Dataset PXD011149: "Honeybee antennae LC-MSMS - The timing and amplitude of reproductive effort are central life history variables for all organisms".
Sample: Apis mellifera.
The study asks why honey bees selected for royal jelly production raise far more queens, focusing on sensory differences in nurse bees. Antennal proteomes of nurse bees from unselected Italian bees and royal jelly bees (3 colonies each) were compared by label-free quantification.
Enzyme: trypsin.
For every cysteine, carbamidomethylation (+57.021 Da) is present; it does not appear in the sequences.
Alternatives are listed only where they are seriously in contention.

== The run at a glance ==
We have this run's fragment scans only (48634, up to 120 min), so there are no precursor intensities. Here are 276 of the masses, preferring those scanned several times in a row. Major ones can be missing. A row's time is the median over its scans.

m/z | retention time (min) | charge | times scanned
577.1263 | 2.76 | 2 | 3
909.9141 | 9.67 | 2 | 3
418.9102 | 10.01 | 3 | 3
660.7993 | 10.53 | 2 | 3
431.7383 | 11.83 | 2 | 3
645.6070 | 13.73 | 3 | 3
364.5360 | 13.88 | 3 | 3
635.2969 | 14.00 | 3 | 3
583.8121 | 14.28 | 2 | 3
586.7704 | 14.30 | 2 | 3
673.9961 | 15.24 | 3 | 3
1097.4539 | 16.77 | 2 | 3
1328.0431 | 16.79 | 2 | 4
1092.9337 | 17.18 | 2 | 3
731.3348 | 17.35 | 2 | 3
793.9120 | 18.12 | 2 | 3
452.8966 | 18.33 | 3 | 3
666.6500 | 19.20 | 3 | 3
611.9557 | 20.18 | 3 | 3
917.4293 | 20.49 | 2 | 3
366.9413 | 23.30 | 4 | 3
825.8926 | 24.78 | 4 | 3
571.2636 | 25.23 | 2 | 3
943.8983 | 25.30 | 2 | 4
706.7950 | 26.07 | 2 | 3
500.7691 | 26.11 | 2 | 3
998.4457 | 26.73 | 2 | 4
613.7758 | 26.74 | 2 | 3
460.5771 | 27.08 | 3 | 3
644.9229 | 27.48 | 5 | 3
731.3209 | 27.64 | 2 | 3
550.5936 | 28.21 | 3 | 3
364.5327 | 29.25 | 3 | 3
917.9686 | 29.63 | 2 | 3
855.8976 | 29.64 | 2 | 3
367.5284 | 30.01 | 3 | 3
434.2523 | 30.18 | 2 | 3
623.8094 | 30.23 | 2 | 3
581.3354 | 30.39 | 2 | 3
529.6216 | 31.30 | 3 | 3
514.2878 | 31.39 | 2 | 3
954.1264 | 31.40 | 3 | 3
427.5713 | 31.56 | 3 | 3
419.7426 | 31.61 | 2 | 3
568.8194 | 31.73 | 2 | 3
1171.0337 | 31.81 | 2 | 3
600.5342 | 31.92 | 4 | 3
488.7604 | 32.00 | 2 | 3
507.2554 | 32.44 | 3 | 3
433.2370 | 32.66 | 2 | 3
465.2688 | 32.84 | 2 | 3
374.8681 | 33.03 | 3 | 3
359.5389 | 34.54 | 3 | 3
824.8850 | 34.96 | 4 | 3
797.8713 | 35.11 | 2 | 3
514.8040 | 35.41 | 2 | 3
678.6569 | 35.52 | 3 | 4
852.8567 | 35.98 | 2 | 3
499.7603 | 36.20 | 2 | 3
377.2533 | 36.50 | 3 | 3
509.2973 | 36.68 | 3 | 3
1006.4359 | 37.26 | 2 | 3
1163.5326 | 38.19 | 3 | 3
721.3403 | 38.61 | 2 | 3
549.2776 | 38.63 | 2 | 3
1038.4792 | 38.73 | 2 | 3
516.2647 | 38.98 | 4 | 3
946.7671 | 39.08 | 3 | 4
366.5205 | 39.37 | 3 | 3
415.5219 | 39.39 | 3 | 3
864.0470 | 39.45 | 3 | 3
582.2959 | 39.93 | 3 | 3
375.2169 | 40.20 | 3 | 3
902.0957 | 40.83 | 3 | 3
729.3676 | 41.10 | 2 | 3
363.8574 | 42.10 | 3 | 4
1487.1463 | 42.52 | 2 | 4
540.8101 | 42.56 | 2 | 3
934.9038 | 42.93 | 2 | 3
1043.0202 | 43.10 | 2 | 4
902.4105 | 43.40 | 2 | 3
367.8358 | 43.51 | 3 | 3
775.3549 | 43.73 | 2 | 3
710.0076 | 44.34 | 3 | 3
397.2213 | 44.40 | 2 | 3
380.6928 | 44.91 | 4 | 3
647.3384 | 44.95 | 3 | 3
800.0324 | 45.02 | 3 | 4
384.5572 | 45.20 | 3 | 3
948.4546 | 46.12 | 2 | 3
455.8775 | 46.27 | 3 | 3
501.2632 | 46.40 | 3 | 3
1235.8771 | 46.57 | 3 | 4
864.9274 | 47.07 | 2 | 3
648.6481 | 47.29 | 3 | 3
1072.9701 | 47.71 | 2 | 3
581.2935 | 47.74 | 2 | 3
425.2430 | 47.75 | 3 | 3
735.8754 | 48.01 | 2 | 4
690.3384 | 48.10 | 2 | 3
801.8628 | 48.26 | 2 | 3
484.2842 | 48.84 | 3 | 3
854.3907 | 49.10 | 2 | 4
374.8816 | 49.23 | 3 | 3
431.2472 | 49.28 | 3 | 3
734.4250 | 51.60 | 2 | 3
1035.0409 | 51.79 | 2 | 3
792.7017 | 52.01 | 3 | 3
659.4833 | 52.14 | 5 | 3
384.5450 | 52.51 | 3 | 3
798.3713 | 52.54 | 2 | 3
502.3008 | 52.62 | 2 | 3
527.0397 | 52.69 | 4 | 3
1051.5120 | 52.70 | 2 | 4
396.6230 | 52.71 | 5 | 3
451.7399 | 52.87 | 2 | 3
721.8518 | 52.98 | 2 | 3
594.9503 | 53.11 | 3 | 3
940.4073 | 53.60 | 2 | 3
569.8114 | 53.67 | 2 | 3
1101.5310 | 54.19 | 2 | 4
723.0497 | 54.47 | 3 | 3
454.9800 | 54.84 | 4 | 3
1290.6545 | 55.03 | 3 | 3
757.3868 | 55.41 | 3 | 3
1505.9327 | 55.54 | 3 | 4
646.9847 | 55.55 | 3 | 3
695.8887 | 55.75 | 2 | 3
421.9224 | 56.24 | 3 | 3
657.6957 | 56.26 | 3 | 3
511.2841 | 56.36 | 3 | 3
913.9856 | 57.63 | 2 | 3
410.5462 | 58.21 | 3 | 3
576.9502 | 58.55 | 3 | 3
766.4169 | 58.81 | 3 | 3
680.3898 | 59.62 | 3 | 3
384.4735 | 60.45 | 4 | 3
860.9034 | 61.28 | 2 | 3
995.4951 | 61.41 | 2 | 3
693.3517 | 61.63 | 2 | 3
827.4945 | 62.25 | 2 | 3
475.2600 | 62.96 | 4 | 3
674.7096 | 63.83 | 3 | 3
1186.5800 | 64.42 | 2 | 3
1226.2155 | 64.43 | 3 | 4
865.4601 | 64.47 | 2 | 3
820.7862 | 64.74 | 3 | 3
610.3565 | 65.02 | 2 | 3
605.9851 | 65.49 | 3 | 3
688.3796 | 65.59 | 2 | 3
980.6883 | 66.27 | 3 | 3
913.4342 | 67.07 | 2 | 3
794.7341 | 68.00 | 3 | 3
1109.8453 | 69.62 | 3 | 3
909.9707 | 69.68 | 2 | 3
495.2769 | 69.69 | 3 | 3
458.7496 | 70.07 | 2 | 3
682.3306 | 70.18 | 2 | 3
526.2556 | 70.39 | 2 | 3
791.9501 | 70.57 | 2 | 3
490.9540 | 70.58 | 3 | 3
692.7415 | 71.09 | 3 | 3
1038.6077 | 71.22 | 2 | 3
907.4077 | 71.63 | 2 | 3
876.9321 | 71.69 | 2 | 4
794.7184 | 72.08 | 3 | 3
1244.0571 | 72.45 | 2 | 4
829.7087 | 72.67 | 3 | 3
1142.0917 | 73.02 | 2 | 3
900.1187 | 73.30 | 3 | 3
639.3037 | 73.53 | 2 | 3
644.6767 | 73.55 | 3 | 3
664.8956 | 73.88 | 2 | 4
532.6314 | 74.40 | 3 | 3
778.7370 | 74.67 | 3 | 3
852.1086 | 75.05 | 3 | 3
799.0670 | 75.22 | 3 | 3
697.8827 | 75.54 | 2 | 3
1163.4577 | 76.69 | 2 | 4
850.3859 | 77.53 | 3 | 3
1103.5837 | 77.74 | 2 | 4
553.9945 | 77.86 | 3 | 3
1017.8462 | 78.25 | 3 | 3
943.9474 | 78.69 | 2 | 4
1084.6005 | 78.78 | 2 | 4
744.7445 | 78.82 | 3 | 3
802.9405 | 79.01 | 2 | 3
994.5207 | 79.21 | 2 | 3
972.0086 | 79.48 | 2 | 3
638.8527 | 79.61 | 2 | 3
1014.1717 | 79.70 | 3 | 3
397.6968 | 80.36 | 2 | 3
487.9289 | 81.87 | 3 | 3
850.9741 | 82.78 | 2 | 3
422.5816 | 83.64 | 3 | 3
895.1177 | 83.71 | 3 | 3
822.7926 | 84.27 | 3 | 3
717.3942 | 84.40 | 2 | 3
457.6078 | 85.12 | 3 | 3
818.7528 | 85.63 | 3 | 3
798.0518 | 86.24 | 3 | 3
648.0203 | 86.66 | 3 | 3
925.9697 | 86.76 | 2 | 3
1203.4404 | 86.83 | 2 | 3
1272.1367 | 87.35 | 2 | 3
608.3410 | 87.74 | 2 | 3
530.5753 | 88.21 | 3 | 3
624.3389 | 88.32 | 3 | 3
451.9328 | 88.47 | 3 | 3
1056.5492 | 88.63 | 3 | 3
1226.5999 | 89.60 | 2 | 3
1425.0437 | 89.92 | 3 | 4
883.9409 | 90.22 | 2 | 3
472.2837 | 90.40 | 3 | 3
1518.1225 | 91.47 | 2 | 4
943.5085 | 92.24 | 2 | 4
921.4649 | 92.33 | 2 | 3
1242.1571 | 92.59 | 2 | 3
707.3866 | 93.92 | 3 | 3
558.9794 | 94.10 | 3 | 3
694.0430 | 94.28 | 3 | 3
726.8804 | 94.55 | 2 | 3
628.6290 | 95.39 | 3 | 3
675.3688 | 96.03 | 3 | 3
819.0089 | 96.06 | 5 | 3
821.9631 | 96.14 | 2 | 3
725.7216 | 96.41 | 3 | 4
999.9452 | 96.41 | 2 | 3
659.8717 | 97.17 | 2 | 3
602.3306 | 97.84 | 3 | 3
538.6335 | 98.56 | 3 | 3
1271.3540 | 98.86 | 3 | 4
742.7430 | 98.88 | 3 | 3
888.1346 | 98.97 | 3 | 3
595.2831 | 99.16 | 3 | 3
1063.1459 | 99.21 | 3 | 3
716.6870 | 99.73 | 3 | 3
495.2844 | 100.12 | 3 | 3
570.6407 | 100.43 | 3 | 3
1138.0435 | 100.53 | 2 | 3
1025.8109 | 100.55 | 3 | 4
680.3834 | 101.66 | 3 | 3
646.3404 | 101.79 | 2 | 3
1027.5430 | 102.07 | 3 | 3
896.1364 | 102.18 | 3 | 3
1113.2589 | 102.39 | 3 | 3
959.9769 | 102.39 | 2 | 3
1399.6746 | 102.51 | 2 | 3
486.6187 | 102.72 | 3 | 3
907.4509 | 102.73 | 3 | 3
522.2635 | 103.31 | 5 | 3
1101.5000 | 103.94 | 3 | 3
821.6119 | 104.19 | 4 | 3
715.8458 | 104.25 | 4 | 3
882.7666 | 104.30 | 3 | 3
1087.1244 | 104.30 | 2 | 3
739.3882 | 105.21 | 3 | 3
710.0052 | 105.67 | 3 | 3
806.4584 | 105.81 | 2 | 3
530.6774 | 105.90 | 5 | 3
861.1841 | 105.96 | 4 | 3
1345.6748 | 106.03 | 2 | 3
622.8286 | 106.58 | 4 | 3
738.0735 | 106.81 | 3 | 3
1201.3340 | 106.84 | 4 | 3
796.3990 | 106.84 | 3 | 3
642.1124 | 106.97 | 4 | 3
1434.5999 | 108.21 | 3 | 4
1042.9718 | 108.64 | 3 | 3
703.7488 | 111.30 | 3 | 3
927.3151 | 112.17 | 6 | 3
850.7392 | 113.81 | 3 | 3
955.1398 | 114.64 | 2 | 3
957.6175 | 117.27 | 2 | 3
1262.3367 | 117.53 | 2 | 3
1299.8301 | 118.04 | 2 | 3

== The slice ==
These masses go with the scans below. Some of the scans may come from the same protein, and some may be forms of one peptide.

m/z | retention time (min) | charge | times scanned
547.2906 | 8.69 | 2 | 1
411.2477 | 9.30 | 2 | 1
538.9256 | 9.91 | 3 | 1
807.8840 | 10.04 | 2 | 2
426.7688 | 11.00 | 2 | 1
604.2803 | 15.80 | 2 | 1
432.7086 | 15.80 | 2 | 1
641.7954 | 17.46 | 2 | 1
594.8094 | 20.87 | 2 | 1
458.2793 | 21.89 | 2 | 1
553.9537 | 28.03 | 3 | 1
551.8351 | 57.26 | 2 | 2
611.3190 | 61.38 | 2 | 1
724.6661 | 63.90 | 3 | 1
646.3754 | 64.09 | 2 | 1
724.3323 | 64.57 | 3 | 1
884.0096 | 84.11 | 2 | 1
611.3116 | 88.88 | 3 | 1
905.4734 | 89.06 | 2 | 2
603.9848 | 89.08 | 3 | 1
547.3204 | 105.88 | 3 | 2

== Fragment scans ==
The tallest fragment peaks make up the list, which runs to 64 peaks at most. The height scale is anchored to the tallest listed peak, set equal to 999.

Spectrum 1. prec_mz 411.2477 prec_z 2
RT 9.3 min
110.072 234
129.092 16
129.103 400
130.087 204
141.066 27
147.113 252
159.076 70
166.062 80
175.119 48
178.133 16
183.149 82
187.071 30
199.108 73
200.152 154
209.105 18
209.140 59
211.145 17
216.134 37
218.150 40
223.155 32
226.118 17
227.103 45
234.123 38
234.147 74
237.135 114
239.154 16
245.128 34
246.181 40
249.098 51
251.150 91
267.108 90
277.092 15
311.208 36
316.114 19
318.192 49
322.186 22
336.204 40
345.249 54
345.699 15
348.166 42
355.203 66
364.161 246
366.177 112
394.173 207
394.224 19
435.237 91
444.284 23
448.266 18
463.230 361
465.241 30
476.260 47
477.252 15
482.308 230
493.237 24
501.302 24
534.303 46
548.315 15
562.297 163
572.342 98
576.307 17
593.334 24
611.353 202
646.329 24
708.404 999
Putative peptide: LPEHVVK
Confidence: 99%
Next best: none
Protein: Citrate synthase (410059, A0A7M7R5Z7)
What each peak is: 110.07: immonium H; 129.10: y1-18; 130.09: y1-17; 147.11: y1; 183.15: a2; 199.11: internal PE-28; 209.14: internal HV-28; 211.15: b2; 227.10: internal PE; 237.14: internal HV; 246.18: y2; 249.10: internal EH-18; 267.11: internal EH; 336.20: internal HVV; 345.25: y3; 345.70: y6-18^2; 348.17: internal EHV-18; 364.16: internal PEH; 366.18: internal EHV; 463.23: internal PEHV; 477.25: b4; 482.31: y4; 562.30: internal PEHVV; 593.33: y5-18; 611.35: y5; 708.40: y6

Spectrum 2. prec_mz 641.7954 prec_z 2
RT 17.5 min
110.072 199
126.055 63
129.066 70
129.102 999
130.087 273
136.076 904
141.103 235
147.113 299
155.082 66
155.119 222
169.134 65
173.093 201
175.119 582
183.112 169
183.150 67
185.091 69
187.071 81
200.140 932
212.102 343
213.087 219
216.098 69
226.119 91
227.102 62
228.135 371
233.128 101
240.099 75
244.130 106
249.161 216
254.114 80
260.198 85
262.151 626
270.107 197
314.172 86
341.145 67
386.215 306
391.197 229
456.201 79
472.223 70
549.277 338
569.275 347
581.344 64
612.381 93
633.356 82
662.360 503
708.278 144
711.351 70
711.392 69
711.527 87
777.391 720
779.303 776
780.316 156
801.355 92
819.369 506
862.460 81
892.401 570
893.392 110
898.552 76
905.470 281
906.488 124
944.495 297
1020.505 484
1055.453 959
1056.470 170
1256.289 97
Putative peptide: NIYIANCGDSR
Confidence: 99%
Next best: none
Protein: Protein phosphatase 1B isoform X1 (LOC107964404, A0A7M7L3M2)
What each peak is: 136.08: immonium Y; 175.12: y1; 200.14: a2; 228.14: b2; 262.15: y2; 391.20: b3; 708.28: y6; 779.30: y7; 892.40: y8; 1055.45: y9
Probable co-eluting peptide: YPDKDIYPNR (2+, m/z 640.82): 386.22: y3; 549.28: y4; 662.36: y5; 777.39: y6; 1020.51: y8

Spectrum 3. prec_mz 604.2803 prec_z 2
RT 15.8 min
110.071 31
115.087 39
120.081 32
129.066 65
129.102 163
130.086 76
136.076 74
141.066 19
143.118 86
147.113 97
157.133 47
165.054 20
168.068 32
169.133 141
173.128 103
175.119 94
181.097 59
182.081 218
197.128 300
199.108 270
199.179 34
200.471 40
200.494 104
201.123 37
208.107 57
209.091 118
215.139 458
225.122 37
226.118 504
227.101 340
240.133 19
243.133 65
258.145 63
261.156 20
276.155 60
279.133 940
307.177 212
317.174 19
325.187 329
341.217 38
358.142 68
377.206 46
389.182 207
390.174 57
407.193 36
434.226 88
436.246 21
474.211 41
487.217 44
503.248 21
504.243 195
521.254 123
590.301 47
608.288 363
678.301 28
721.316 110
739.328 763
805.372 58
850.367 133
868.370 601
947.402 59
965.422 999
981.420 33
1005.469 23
Putative peptide: ELPEMSSGTEK
Confidence: 99%
Next best: none
Protein: Protein phosphatase 1B isoform X1 (LOC107964404, A0A7M7L3M2)
What each peak is: 129.10: y1-18; 130.09: y1-17; 147.11: y1; 199.11: internal PE-28; 209.09: internal PE-18; 215.14: a2; 225.12: b2-18; 227.10: internal PE; 243.13: b2; 258.15: y2-18; 276.16: y2; 358.14: internal PEM; 377.21: y3; 434.23: y4; 474.21: y9-18^2; 503.25: y5-18; 521.25: y5; 608.29: y6; 721.32: y7-18; 739.33: y7; 850.37: y8-18; 868.37: y8; 947.40: y9-18; 965.42: y9

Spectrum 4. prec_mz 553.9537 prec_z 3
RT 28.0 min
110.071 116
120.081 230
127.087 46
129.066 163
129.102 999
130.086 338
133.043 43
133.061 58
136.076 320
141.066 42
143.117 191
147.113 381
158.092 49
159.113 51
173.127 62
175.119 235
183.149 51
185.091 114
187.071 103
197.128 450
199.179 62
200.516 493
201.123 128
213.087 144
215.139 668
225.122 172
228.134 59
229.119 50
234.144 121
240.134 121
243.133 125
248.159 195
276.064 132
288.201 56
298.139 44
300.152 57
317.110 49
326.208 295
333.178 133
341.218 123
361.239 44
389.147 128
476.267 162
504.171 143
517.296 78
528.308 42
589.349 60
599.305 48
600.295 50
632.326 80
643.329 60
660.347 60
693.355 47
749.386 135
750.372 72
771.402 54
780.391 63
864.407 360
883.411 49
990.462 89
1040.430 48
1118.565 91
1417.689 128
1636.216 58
Putative peptide: ELGLEKDDKDAIGEK
Confidence: 99%
Next best: none
Protein: Lon protease homolog, mitochondrial (409459, A0A7M7IKX3)
What each peak is: 129.10: y1-18; 130.09: y1-17; 147.11: y1; 215.14: a2; 225.12: b2-18; 243.13: b2; 300.15: b3; 333.18: y3; 517.30: y5; 632.33: y6; 883.41: b8-17; 990.46: y9; 1118.57: y10; 1417.69: y13

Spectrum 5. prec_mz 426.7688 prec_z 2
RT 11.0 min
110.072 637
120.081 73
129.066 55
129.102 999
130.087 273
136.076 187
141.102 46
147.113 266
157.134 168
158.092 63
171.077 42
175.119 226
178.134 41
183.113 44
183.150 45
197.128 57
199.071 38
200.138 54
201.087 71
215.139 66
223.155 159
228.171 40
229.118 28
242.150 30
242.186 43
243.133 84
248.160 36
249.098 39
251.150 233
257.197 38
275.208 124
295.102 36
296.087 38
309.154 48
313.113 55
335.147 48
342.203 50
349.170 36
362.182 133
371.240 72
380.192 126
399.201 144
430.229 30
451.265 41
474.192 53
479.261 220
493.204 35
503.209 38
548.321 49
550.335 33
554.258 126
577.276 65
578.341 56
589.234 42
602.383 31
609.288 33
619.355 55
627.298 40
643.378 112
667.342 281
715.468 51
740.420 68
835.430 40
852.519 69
Putative peptide: HLEVVKK
Confidence: 99%
Next best: none
Protein: Citrate synthase (410059, A0A7M7R5Z7)
What each peak is: 110.07: immonium H; 129.10: y1-18; 130.09: y1-17; 147.11: y1; 223.16: a2; 251.15: b2; 257.20: y2-18; 275.21: y2; 342.20: internal LEV; 362.18: b3-18; 380.19: b3; 451.27: a4; 479.26: b4; 602.38: y5; 715.47: y6

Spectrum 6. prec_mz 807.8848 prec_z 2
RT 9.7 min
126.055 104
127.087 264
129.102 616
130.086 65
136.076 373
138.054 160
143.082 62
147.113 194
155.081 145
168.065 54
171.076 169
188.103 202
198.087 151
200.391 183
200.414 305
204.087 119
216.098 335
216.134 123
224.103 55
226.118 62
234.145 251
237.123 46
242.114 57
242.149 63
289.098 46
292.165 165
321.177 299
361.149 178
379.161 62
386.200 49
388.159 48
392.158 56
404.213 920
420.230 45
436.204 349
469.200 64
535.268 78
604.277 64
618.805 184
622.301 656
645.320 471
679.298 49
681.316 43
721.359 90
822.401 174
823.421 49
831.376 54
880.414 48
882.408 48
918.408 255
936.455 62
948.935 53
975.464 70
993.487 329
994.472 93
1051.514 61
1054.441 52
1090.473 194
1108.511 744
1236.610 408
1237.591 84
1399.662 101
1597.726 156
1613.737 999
Putative peptide: NTYKDGNTVSVDSSK
Confidence: 99%
Next best: none
Protein: Citrate synthase (410059, A0A7M7R5Z7)
What each peak is: 129.10: y1-18; 130.09: y1-17; 136.08: immonium Y; 147.11: y1; 188.10: a2; 198.09: b2-18; 216.10: b2; 216.13: y2-18; 234.15: y2; 292.17: internal YK; 321.18: y3; 361.15: b3-18; 379.16: b3; 436.20: y4; 535.27: y5; 604.28: b5-18; 618.81: y12^2; 622.30: y6; 679.30: b6; 721.36: y7; 936.46: y9; 975.46: b9-18; 993.49: y10; 1108.51: y11; 1236.61: y12; 1399.66: y13

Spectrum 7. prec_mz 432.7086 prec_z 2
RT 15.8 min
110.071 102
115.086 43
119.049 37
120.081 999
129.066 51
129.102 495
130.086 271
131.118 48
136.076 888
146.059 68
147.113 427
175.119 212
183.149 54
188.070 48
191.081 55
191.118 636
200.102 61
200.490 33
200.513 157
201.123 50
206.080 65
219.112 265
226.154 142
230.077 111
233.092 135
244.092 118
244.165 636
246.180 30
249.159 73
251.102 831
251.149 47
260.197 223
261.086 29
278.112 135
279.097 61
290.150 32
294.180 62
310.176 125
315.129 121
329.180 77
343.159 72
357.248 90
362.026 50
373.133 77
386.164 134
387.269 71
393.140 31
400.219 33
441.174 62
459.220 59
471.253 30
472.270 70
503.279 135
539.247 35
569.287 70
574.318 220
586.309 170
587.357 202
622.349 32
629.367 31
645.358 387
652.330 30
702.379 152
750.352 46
Putative peptide: DYNDLPK
Confidence: 99%
Next best: none
Protein: Lon protease homolog, mitochondrial (409459, A0A7M7IKX3)
What each peak is: 129.10: y1-18; 130.09: y1-17; 136.08: immonium Y; 147.11: y1; 226.15: y2-18; 244.17: y2; 251.10: a2; 261.09: b2-18; 279.10: b2; 343.16: internal NDL; 357.25: y3; 393.14: b3; 472.27: y4; 569.29: y5-17

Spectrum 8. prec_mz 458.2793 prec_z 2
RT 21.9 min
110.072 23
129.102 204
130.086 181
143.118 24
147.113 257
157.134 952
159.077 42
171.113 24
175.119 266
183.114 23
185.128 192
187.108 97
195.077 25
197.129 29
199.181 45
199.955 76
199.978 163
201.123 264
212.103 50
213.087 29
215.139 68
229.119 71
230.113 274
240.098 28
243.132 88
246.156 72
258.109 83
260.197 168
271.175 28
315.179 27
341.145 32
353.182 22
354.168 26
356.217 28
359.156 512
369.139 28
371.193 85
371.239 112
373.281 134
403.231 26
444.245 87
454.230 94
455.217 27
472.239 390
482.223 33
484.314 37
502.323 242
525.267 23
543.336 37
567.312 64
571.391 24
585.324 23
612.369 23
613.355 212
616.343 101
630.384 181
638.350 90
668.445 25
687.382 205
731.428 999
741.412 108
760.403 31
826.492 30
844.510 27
Putative peptide: ALTQELIK
Confidence: 99%
Next best: none
Protein: Lon protease homolog, mitochondrial (409459, A0A7M7IKX3)
What each peak is: 129.10: y1-18; 130.09: y1-17; 147.11: y1; 157.13: a2; 185.13: b2; 197.13: internal LT-18; 212.10: internal TQ-18; 215.14: internal LT; 230.11: internal TQ; 240.10: internal QE-18; 243.13: internal EL; 258.11: internal QE; 260.20: y2; 341.15: internal TQE-18; 353.18: internal QEL-18; 356.22: internal ELI; 359.16: internal TQE; 371.19: internal QEL; 373.28: y3; 472.24: internal LTQE; 484.31: y4-18; 502.32: y4; 525.27: b5-18; 612.37: y5-18; 613.36: y5-17; 630.38: y5; 638.35: b6-18; 731.43: y6; 844.51: y7

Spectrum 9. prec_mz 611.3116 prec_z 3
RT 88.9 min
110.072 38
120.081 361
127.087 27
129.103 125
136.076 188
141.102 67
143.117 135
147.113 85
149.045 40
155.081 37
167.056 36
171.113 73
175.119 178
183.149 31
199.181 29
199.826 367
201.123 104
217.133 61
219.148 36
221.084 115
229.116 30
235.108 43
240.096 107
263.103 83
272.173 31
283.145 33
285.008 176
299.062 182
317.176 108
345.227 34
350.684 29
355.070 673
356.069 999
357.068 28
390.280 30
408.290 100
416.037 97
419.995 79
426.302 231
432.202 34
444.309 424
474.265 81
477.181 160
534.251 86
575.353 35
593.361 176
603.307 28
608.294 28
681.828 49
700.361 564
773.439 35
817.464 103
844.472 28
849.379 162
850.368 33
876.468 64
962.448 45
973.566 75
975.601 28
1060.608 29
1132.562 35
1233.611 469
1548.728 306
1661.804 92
Putative peptide: GLLWEPSVLDPEEGIR with a sodium ion in place of a proton (+21.982 Da); the site is not settled
Confidence: 90%
Next best: none
Protein: Citrate synthase (410059, A0A7M7R5Z7)
What each peak is: 143.12: a2; 171.11: b2; 175.12: y1; 345.23: y3; 350.68: y6^2; 474.27: y4; 534.25: internal PSVLD[Cation:Na]; 603.31: y5; 681.83: y12^2; 700.36: y6; 1132.56: b10; 1233.61: y11; 1548.73: y13; 1661.80: y14

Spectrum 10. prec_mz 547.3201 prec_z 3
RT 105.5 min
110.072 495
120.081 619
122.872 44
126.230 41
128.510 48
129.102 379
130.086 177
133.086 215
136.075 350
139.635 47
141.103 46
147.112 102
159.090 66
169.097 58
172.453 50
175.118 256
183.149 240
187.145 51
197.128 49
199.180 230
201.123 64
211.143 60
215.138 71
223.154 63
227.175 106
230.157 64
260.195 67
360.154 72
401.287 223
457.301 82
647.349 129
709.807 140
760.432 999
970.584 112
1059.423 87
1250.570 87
Putative peptide: LIELSNPILMDLIR
Confidence: 90%
Next best: none
Protein: Lon protease homolog, mitochondrial (409459, A0A7M7IKX3)
What each peak is: 175.12: y1; 199.18: a2; 227.18: b2; 401.29: y3; 647.35: y5; 760.43: y6; 970.58: y8

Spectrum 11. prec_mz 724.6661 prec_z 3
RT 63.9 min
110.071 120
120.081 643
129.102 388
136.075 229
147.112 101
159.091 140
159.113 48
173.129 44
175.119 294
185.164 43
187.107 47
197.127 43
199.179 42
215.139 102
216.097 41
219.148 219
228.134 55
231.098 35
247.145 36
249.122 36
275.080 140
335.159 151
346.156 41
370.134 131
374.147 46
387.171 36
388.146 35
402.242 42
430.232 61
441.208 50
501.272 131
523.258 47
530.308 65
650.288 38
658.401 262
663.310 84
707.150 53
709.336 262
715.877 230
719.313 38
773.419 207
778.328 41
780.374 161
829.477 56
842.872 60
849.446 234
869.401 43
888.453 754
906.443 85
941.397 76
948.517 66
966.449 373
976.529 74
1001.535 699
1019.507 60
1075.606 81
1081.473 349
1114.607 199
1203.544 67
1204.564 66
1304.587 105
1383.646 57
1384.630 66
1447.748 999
Putative peptide: DGNTVSVDSSKDWAWNFSR isolated at M+1
Confidence: 90%
Next best: none
Protein: Citrate synthase (410059, A0A7M7R5Z7)
What each peak is: 120.08: immonium F; 159.09: immonium W; 175.12: y1; 370.13: b4-18; 388.15: b4; 523.26: y4; 709.34: y5; 780.37: y6; 842.87: y14^2; 966.45: y7; 1081.47: y8; 1383.65: y11

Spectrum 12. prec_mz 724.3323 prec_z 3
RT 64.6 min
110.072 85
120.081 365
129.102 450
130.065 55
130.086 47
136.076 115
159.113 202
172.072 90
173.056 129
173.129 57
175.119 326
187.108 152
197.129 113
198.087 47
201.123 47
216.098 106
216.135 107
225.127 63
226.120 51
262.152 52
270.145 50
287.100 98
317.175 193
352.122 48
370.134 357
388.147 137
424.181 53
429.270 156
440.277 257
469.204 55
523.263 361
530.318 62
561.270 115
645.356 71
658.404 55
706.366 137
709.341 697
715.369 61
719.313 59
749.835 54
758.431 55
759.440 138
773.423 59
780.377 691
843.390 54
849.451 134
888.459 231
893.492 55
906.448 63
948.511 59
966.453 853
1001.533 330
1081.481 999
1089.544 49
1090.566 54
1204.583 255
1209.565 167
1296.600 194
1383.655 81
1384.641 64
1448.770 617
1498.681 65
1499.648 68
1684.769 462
Putative peptide: DGNTVSVDSSKDWAWNFSR
Confidence: 99%
Next best: none
Protein: Citrate synthase (410059, A0A7M7R5Z7)
What each peak is: 120.08: immonium F; 159.11: internal VS-28; 172.07: internal GN; 173.06: b2; 173.13: internal TV-28; 175.12: y1; 187.11: internal VS; 198.09: internal NT-18; 201.12: internal TV; 216.10: internal NT; 216.14: internal SK; 262.15: y2; 287.10: b3; 370.13: b4-18; 388.15: b4; 469.20: b5-18; 523.26: y4; 709.34: y5; 749.84: y12^2; 780.38: y6; 966.45: y7; 1081.48: y8; 1209.57: y9; 1296.60: y10; 1383.66: y11; 1498.68: y12; 1684.77: y14

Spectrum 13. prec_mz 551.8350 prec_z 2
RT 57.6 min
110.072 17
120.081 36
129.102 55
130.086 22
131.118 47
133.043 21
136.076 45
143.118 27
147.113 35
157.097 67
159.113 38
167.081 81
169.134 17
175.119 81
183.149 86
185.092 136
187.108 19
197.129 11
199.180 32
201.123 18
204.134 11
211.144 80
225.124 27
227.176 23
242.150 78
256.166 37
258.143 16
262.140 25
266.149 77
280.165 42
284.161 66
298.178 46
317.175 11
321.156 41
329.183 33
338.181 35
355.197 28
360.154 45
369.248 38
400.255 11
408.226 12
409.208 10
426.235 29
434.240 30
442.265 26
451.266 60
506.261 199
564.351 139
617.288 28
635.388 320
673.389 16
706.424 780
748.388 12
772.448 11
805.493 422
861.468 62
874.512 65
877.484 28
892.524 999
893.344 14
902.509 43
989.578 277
Putative peptide: LPSVAAIIYR
Confidence: 99%
Next best: none
Protein: Citrate synthase (410059, A0A7M7R5Z7)
What each peak is: 136.08: immonium Y; 157.10: internal PS-28; 159.11: internal SV-28; 167.08: internal PS-18; 175.12: y1; 183.15: a2; 185.09: internal PS; 187.11: internal SV; 199.18: internal II-28; 211.14: b2; 227.18: internal II; 242.15: internal VAA; 256.17: internal AAI; 258.14: internal SVA; 266.15: internal PSV-18; 280.17: b3-18; 284.16: internal PSV; 298.18: b3; 321.16: y2-17; 329.18: internal SVAA; 338.18: y2; 355.20: internal PSVA; 369.25: internal AAII; 426.24: internal PSVAA; 434.24: y3-17; 451.27: y3; 564.35: y4; 635.39: y5; 706.42: y6; 805.49: y7; 874.51: y8-18; 892.52: y8; 989.58: y9

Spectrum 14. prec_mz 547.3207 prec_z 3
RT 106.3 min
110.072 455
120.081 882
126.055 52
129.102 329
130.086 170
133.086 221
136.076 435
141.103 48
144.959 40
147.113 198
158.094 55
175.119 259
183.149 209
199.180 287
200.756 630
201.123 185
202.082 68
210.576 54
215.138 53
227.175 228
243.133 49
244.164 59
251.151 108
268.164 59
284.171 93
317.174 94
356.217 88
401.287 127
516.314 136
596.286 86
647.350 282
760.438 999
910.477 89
The same precursor as scan 10. Shared peaks include scan 10's b2, y1, y3, y5 and y6.
Putative peptide: LIELSNPILMDLIR
Confidence: 99%
Next best: none
Protein: Lon protease homolog, mitochondrial (409459, A0A7M7IKX3)
What each peak is: 158.09: y1-17; 175.12: y1; 199.18: a2; 227.18: b2; 356.22: b3; 401.29: y3; 516.31: y4; 647.35: y5; 760.44: y6

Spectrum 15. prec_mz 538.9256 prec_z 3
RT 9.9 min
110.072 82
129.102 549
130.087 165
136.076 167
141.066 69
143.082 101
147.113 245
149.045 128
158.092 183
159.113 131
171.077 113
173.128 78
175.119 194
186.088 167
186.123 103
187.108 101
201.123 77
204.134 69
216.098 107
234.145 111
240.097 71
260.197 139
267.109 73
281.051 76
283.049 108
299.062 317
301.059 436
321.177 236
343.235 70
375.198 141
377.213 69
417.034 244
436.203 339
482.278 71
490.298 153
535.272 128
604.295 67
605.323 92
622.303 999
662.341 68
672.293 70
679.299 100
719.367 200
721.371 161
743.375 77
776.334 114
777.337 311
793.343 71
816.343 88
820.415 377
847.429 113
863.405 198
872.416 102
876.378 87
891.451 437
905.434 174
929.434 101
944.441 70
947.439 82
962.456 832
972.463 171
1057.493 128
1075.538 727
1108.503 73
Same neutral mass as scan 6, in a different charge state and at about the same time. Shared peaks include that scan's y1, y2, y3, y4, y5, y6, y7 and y11.
Putative peptide: NTYKDGNTVSVDSSK
Confidence: 99%
Next best: none
Protein: Citrate synthase (410059, A0A7M7R5Z7)
What each peak is: 129.10: y1-18; 130.09: y1-17; 136.08: immonium Y; 147.11: y1; 216.10: b2; 234.15: y2; 321.18: y3; 436.20: y4; 535.27: y5; 604.30: y6-18; 622.30: y6; 679.30: b6; 721.37: y7; 793.34: b7; 876.38: b8-18; 1108.50: y11

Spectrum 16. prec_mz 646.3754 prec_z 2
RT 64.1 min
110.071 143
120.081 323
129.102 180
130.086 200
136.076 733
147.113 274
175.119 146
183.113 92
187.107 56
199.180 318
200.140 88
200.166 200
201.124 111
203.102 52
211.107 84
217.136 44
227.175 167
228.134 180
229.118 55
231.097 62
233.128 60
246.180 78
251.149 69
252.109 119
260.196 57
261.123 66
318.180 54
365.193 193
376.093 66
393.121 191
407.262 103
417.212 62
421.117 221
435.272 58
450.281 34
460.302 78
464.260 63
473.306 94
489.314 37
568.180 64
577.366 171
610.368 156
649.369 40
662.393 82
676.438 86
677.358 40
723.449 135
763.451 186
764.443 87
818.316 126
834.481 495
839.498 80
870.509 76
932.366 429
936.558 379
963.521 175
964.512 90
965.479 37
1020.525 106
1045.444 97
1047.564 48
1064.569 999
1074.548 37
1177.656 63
Putative peptide: LNQPYVGIFLK
Confidence: 99%
Next best: none
Protein: Lon protease homolog, mitochondrial (409459, A0A7M7IKX3)
What each peak is: 120.08: immonium F; 129.10: y1-18; 130.09: y1-17; 136.08: immonium Y; 147.11: y1; 200.14: a2; 211.11: b2-17; 228.13: b2; 260.20: y2; 318.18: internal GIF; 407.26: y3; 417.21: internal PYVG; 577.37: y5; 676.44: y6; 839.50: y7; 936.56: y8

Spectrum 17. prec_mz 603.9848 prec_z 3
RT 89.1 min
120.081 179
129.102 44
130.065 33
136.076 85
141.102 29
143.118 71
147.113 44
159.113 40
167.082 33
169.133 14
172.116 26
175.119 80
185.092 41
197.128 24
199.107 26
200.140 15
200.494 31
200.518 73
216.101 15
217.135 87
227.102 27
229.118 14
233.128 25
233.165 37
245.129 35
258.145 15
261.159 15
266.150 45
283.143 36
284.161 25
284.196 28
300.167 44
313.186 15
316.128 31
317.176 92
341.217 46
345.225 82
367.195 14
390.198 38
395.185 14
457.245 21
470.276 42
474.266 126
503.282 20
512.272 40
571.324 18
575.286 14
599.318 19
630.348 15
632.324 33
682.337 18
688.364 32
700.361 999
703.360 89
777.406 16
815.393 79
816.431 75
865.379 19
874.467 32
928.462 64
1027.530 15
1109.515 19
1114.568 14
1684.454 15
Relative to scan 9, the neutral mass is about 21.98 Da lighter. The peaks in common include scan 9's y1, y3, y4 and y6.
Putative peptide: GLLWEPSVLDPEEGIR
Confidence: 99%
Next best: none
Protein: Citrate synthase (410059, A0A7M7R5Z7)
What each peak is: 143.12: a2; 167.08: internal PS-18; 175.12: y1; 185.09: internal PS; 199.11: internal EP-28; 227.10: internal EP; 229.12: internal LD; 266.15: internal PSV-18; 284.16: internal PSV; 284.20: b3; 300.17: internal LW; 316.13: internal WE; 345.23: y3; 457.25: y4-17; 470.28: b4; 474.27: y4; 512.27: internal PSVLD; 571.32: a5; 599.32: b5; 700.36: y6; 815.39: y7; 928.46: y8; 1027.53: y9; 1114.57: y10

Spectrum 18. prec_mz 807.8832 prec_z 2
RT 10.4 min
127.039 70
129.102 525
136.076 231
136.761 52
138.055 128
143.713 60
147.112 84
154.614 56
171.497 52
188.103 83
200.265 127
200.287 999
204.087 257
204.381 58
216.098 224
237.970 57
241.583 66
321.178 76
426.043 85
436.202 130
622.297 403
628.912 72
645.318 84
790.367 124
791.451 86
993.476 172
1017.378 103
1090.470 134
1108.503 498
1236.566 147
Same neutral mass as scan 15, in a different charge state and at about the same time. Recurring here: scan 15's b2, y1, y3, y4, y6 and y11.
Putative peptide: NTYKDGNTVSVDSSK
Confidence: 90%
Next best: none
Protein: Citrate synthase (410059, A0A7M7R5Z7)
What each peak is: 129.10: y1-18; 136.08: immonium Y; 147.11: y1; 188.10: a2; 216.10: b2; 321.18: y3; 436.20: y4; 622.30: y6; 993.48: b9; 1108.50: y11

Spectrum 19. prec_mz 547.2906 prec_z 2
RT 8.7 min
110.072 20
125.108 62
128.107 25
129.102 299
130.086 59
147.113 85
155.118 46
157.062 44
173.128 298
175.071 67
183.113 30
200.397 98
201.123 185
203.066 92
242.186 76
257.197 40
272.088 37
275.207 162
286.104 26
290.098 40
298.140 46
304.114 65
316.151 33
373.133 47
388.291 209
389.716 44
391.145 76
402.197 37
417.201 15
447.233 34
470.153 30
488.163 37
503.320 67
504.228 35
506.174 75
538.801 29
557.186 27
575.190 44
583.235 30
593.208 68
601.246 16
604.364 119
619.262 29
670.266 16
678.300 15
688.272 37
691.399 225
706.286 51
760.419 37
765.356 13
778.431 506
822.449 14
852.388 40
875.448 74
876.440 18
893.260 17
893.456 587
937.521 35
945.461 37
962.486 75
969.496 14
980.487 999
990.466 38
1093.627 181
Putative peptide: LSDSSTDLKK
Confidence: 99%
Next best: none
Protein: Citrate synthase (410059, A0A7M7R5Z7)
What each peak is: 129.10: y1-18; 130.09: y1-17; 147.11: y1; 157.06: internal SS-18; 173.13: a2; 175.07: internal SS; 183.11: b2-18; 201.12: b2; 203.07: internal SD; 242.19: internal LK; 257.20: y2-18; 272.09: internal SDS-18; 275.21: y2; 286.10: internal STD-18; 290.10: internal SDS; 298.14: b3-18; 304.11: internal STD; 316.15: b3; 388.29: y3; 389.72: y7^2; 391.15: internal DSST; 417.20: internal STDL; 447.23: y8^2; 503.32: y4; 604.36: y5; 688.27: b7-18; 691.40: y6; 706.29: b7; 760.42: y7-18; 778.43: y7; 875.45: y8-18; 893.46: y8; 962.49: y9-18; 980.49: y9

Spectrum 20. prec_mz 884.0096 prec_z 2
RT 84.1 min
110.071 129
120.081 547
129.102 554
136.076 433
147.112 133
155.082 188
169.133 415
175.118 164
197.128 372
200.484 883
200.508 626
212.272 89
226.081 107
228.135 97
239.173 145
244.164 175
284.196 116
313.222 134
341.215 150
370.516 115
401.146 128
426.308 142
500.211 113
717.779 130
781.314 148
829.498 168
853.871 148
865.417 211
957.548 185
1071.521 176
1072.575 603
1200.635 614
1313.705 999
Putative peptide: LGIGIIQDQNILSNIR
Confidence: 99%
Next best: none
Protein: N(6)-L-threonylcarbamoyladenine synthase (411654, A0A7M7R790)
What each peak is: 175.12: y1; 228.14: internal GIG; 284.20: b3; 313.22: a4; 341.22: b4; 829.50: y7; 957.55: y8; 1072.58: y9; 1200.64: y10; 1313.71: y11

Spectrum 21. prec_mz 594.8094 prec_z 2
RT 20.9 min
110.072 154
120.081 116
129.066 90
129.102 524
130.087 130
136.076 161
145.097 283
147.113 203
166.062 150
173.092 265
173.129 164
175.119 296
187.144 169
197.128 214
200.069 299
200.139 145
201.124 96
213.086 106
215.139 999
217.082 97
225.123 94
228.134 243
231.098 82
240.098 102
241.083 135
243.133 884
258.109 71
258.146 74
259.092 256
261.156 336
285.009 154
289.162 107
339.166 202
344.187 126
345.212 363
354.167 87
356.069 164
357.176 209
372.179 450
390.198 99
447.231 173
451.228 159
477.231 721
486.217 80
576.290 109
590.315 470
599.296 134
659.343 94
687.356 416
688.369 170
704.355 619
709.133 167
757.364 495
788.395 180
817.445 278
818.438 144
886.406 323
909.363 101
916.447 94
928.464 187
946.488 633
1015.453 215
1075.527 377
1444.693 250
Putative peptide: IEEINISENK
Confidence: 99%
Next best: none
Protein: Lon protease homolog, mitochondrial (409459, A0A7M7IKX3)
What each peak is: 129.10: y1-18; 130.09: y1-17; 147.11: y1; 173.13: internal IS-28; 200.14: internal IN-28; 201.12: internal IS; 215.14: a2; 217.08: internal SE; 225.12: b2-18; 228.13: internal IN; 231.10: internal EE-28; 241.08: internal EE-18; 243.13: b2; 259.09: internal EE; 261.16: y2; 339.17: internal EIN-18; 354.17: b3-18; 357.18: internal EIN; 372.18: b3; 390.20: y3; 477.23: y4; 486.22: internal EEIN; 590.32: y5; 704.36: y6; 817.45: y7; 928.46: b8; 946.49: y8; 1075.53: y9

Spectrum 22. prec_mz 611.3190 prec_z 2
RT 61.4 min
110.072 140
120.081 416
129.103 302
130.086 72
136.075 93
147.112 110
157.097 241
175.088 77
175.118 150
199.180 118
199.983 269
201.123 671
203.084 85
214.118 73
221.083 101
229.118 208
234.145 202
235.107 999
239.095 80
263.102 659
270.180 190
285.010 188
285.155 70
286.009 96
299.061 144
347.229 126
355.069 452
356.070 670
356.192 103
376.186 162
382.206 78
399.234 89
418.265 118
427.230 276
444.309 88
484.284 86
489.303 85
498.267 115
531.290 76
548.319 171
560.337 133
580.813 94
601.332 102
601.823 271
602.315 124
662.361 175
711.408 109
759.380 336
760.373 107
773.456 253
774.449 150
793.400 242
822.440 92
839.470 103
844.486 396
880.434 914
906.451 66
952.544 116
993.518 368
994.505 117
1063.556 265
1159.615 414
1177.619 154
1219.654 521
Putative peptide: DIISMNPLYR
Confidence: 99%
Next best: none
Protein: Lon protease homolog, mitochondrial (409459, A0A7M7IKX3)
What each peak is: 136.08: immonium Y; 175.12: y1; 201.12: a2; 229.12: b2; 531.29: y4-17; 548.32: y4; 602.32: precursor-18^2; 662.36: y5; 793.40: y6; 880.43: y7; 993.52: y8

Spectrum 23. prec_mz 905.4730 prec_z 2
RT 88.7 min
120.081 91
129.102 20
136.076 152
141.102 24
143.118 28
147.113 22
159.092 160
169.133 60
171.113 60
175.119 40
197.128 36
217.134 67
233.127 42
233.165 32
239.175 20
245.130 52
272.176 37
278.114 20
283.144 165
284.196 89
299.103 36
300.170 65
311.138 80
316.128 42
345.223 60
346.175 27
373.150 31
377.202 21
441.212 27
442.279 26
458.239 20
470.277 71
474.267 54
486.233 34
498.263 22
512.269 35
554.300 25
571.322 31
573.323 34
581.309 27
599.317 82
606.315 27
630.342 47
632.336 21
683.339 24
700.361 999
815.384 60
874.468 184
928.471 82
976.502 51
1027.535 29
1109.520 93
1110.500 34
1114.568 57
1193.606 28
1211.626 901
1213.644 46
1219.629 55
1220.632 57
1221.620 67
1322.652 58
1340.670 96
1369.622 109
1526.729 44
The same neutral mass as scan 17, at another charge and at about the same time. Shared peaks include that scan's y1, y3, y4, y6, y7, y8, y9 and y10.
Putative peptide: GLLWEPSVLDPEEGIR
Confidence: 99%
Next best: none
Protein: Citrate synthase (410059, A0A7M7R5Z7)
What each peak is: 143.12: a2; 159.09: immonium W; 171.11: b2; 175.12: y1; 272.18: internal LW-28; 284.20: b3; 300.17: internal LW; 316.13: internal WE; 345.22: y3; 442.28: a4; 470.28: b4; 474.27: y4; 512.27: internal PSVLD; 571.32: a5; 581.31: b5-18; 599.32: b5; 606.32: y11^2; 683.34: y6-17; 700.36: y6; 815.38: y7; 928.47: y8; 1027.54: y9; 1114.57: y10; 1193.61: y11-18; 1211.63: y11; 1322.65: y12-18; 1340.67: y12; 1526.73: y13
Probable co-eluting peptide: FYYNPFTPFGPVTEK (2+, m/z 903.94): 147.11: y1; 311.14: b2; 377.20: y3; 573.32: y5; 630.34: y6; 874.47: y8; 1219.63: y11

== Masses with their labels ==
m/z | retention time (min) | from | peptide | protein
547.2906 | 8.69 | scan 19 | LSDSSTDLKK | Citrate synthase (A0A7M7R5Z7)
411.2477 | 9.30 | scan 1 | LPEHVVK | Citrate synthase (A0A7M7R5Z7)
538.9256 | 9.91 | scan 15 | NTYKDGNTVSVDSSK | Citrate synthase (A0A7M7R5Z7)
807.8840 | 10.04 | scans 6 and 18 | NTYKDGNTVSVDSSK | Citrate synthase (A0A7M7R5Z7)
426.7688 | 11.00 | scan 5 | HLEVVKK | Citrate synthase (A0A7M7R5Z7)
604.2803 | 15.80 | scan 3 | ELPEMSSGTEK | Protein phosphatase 1B isoform X1 (A0A7M7L3M2)
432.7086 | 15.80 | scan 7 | DYNDLPK | Lon protease homolog, mitochondrial (A0A7M7IKX3)
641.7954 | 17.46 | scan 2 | NIYIANCGDSR | Protein phosphatase 1B isoform X1 (A0A7M7L3M2)
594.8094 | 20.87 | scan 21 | IEEINISENK | Lon protease homolog, mitochondrial (A0A7M7IKX3)
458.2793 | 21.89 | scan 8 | ALTQELIK | Lon protease homolog, mitochondrial (A0A7M7IKX3)
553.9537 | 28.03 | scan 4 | ELGLEKDDKDAIGEK | Lon protease homolog, mitochondrial (A0A7M7IKX3)
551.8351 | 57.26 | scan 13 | LPSVAAIIYR | Citrate synthase (A0A7M7R5Z7)
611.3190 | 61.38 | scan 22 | DIISMNPLYR | Lon protease homolog, mitochondrial (A0A7M7IKX3)
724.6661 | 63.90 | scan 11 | DGNTVSVDSSKDWAWNFSR isolated at M+1 | Citrate synthase (A0A7M7R5Z7)
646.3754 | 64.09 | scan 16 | LNQPYVGIFLK | Lon protease homolog, mitochondrial (A0A7M7IKX3)
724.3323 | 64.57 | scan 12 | DGNTVSVDSSKDWAWNFSR | Citrate synthase (A0A7M7R5Z7)
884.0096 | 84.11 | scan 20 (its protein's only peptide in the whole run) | LGIGIIQDQNILSNIR | N(6)-L-threonylcarbamoyladenine synthase (A0A7M7R790) (rests on one peptide)
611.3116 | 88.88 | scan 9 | GLLWEPSVLDPEEGIR, carrying a sodium ion in place of a proton (+21.982 Da) at an undetermined site | Citrate synthase (A0A7M7R5Z7)
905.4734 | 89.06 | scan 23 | GLLWEPSVLDPEEGIR | Citrate synthase (A0A7M7R5Z7)
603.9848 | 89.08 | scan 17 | GLLWEPSVLDPEEGIR | Citrate synthase (A0A7M7R5Z7)
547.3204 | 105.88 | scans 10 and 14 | LIELSNPILMDLIR | Lon protease homolog, mitochondrial (A0A7M7IKX3)

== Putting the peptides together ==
- Scans 1, 5, 6, 9, 11, 12, 13, 15, 17, 18, 19 and 23: 7 peptides of Citrate synthase (410059, A0A7M7R5Z7). These scans cover residues 26-35, 44-50, 77-92, 147-153 and 209-241 of its 462 residues.
- Scans 2 and 3: 2 peptides of Protein phosphatase 1B isoform X1 (LOC107964404, A0A7M7L3M2). These scans cover residues 107-117 and 131-141 of its 391 residues.
- Scans 4, 7, 8, 10, 14, 16, 21 and 22: 7 peptides of Lon protease homolog, mitochondrial (409459, A0A7M7IKX3). These scans cover residues 129-142, 147-157, 266-275, 326-333, 337-346, 441-455 and 951-957 of its 1012 residues.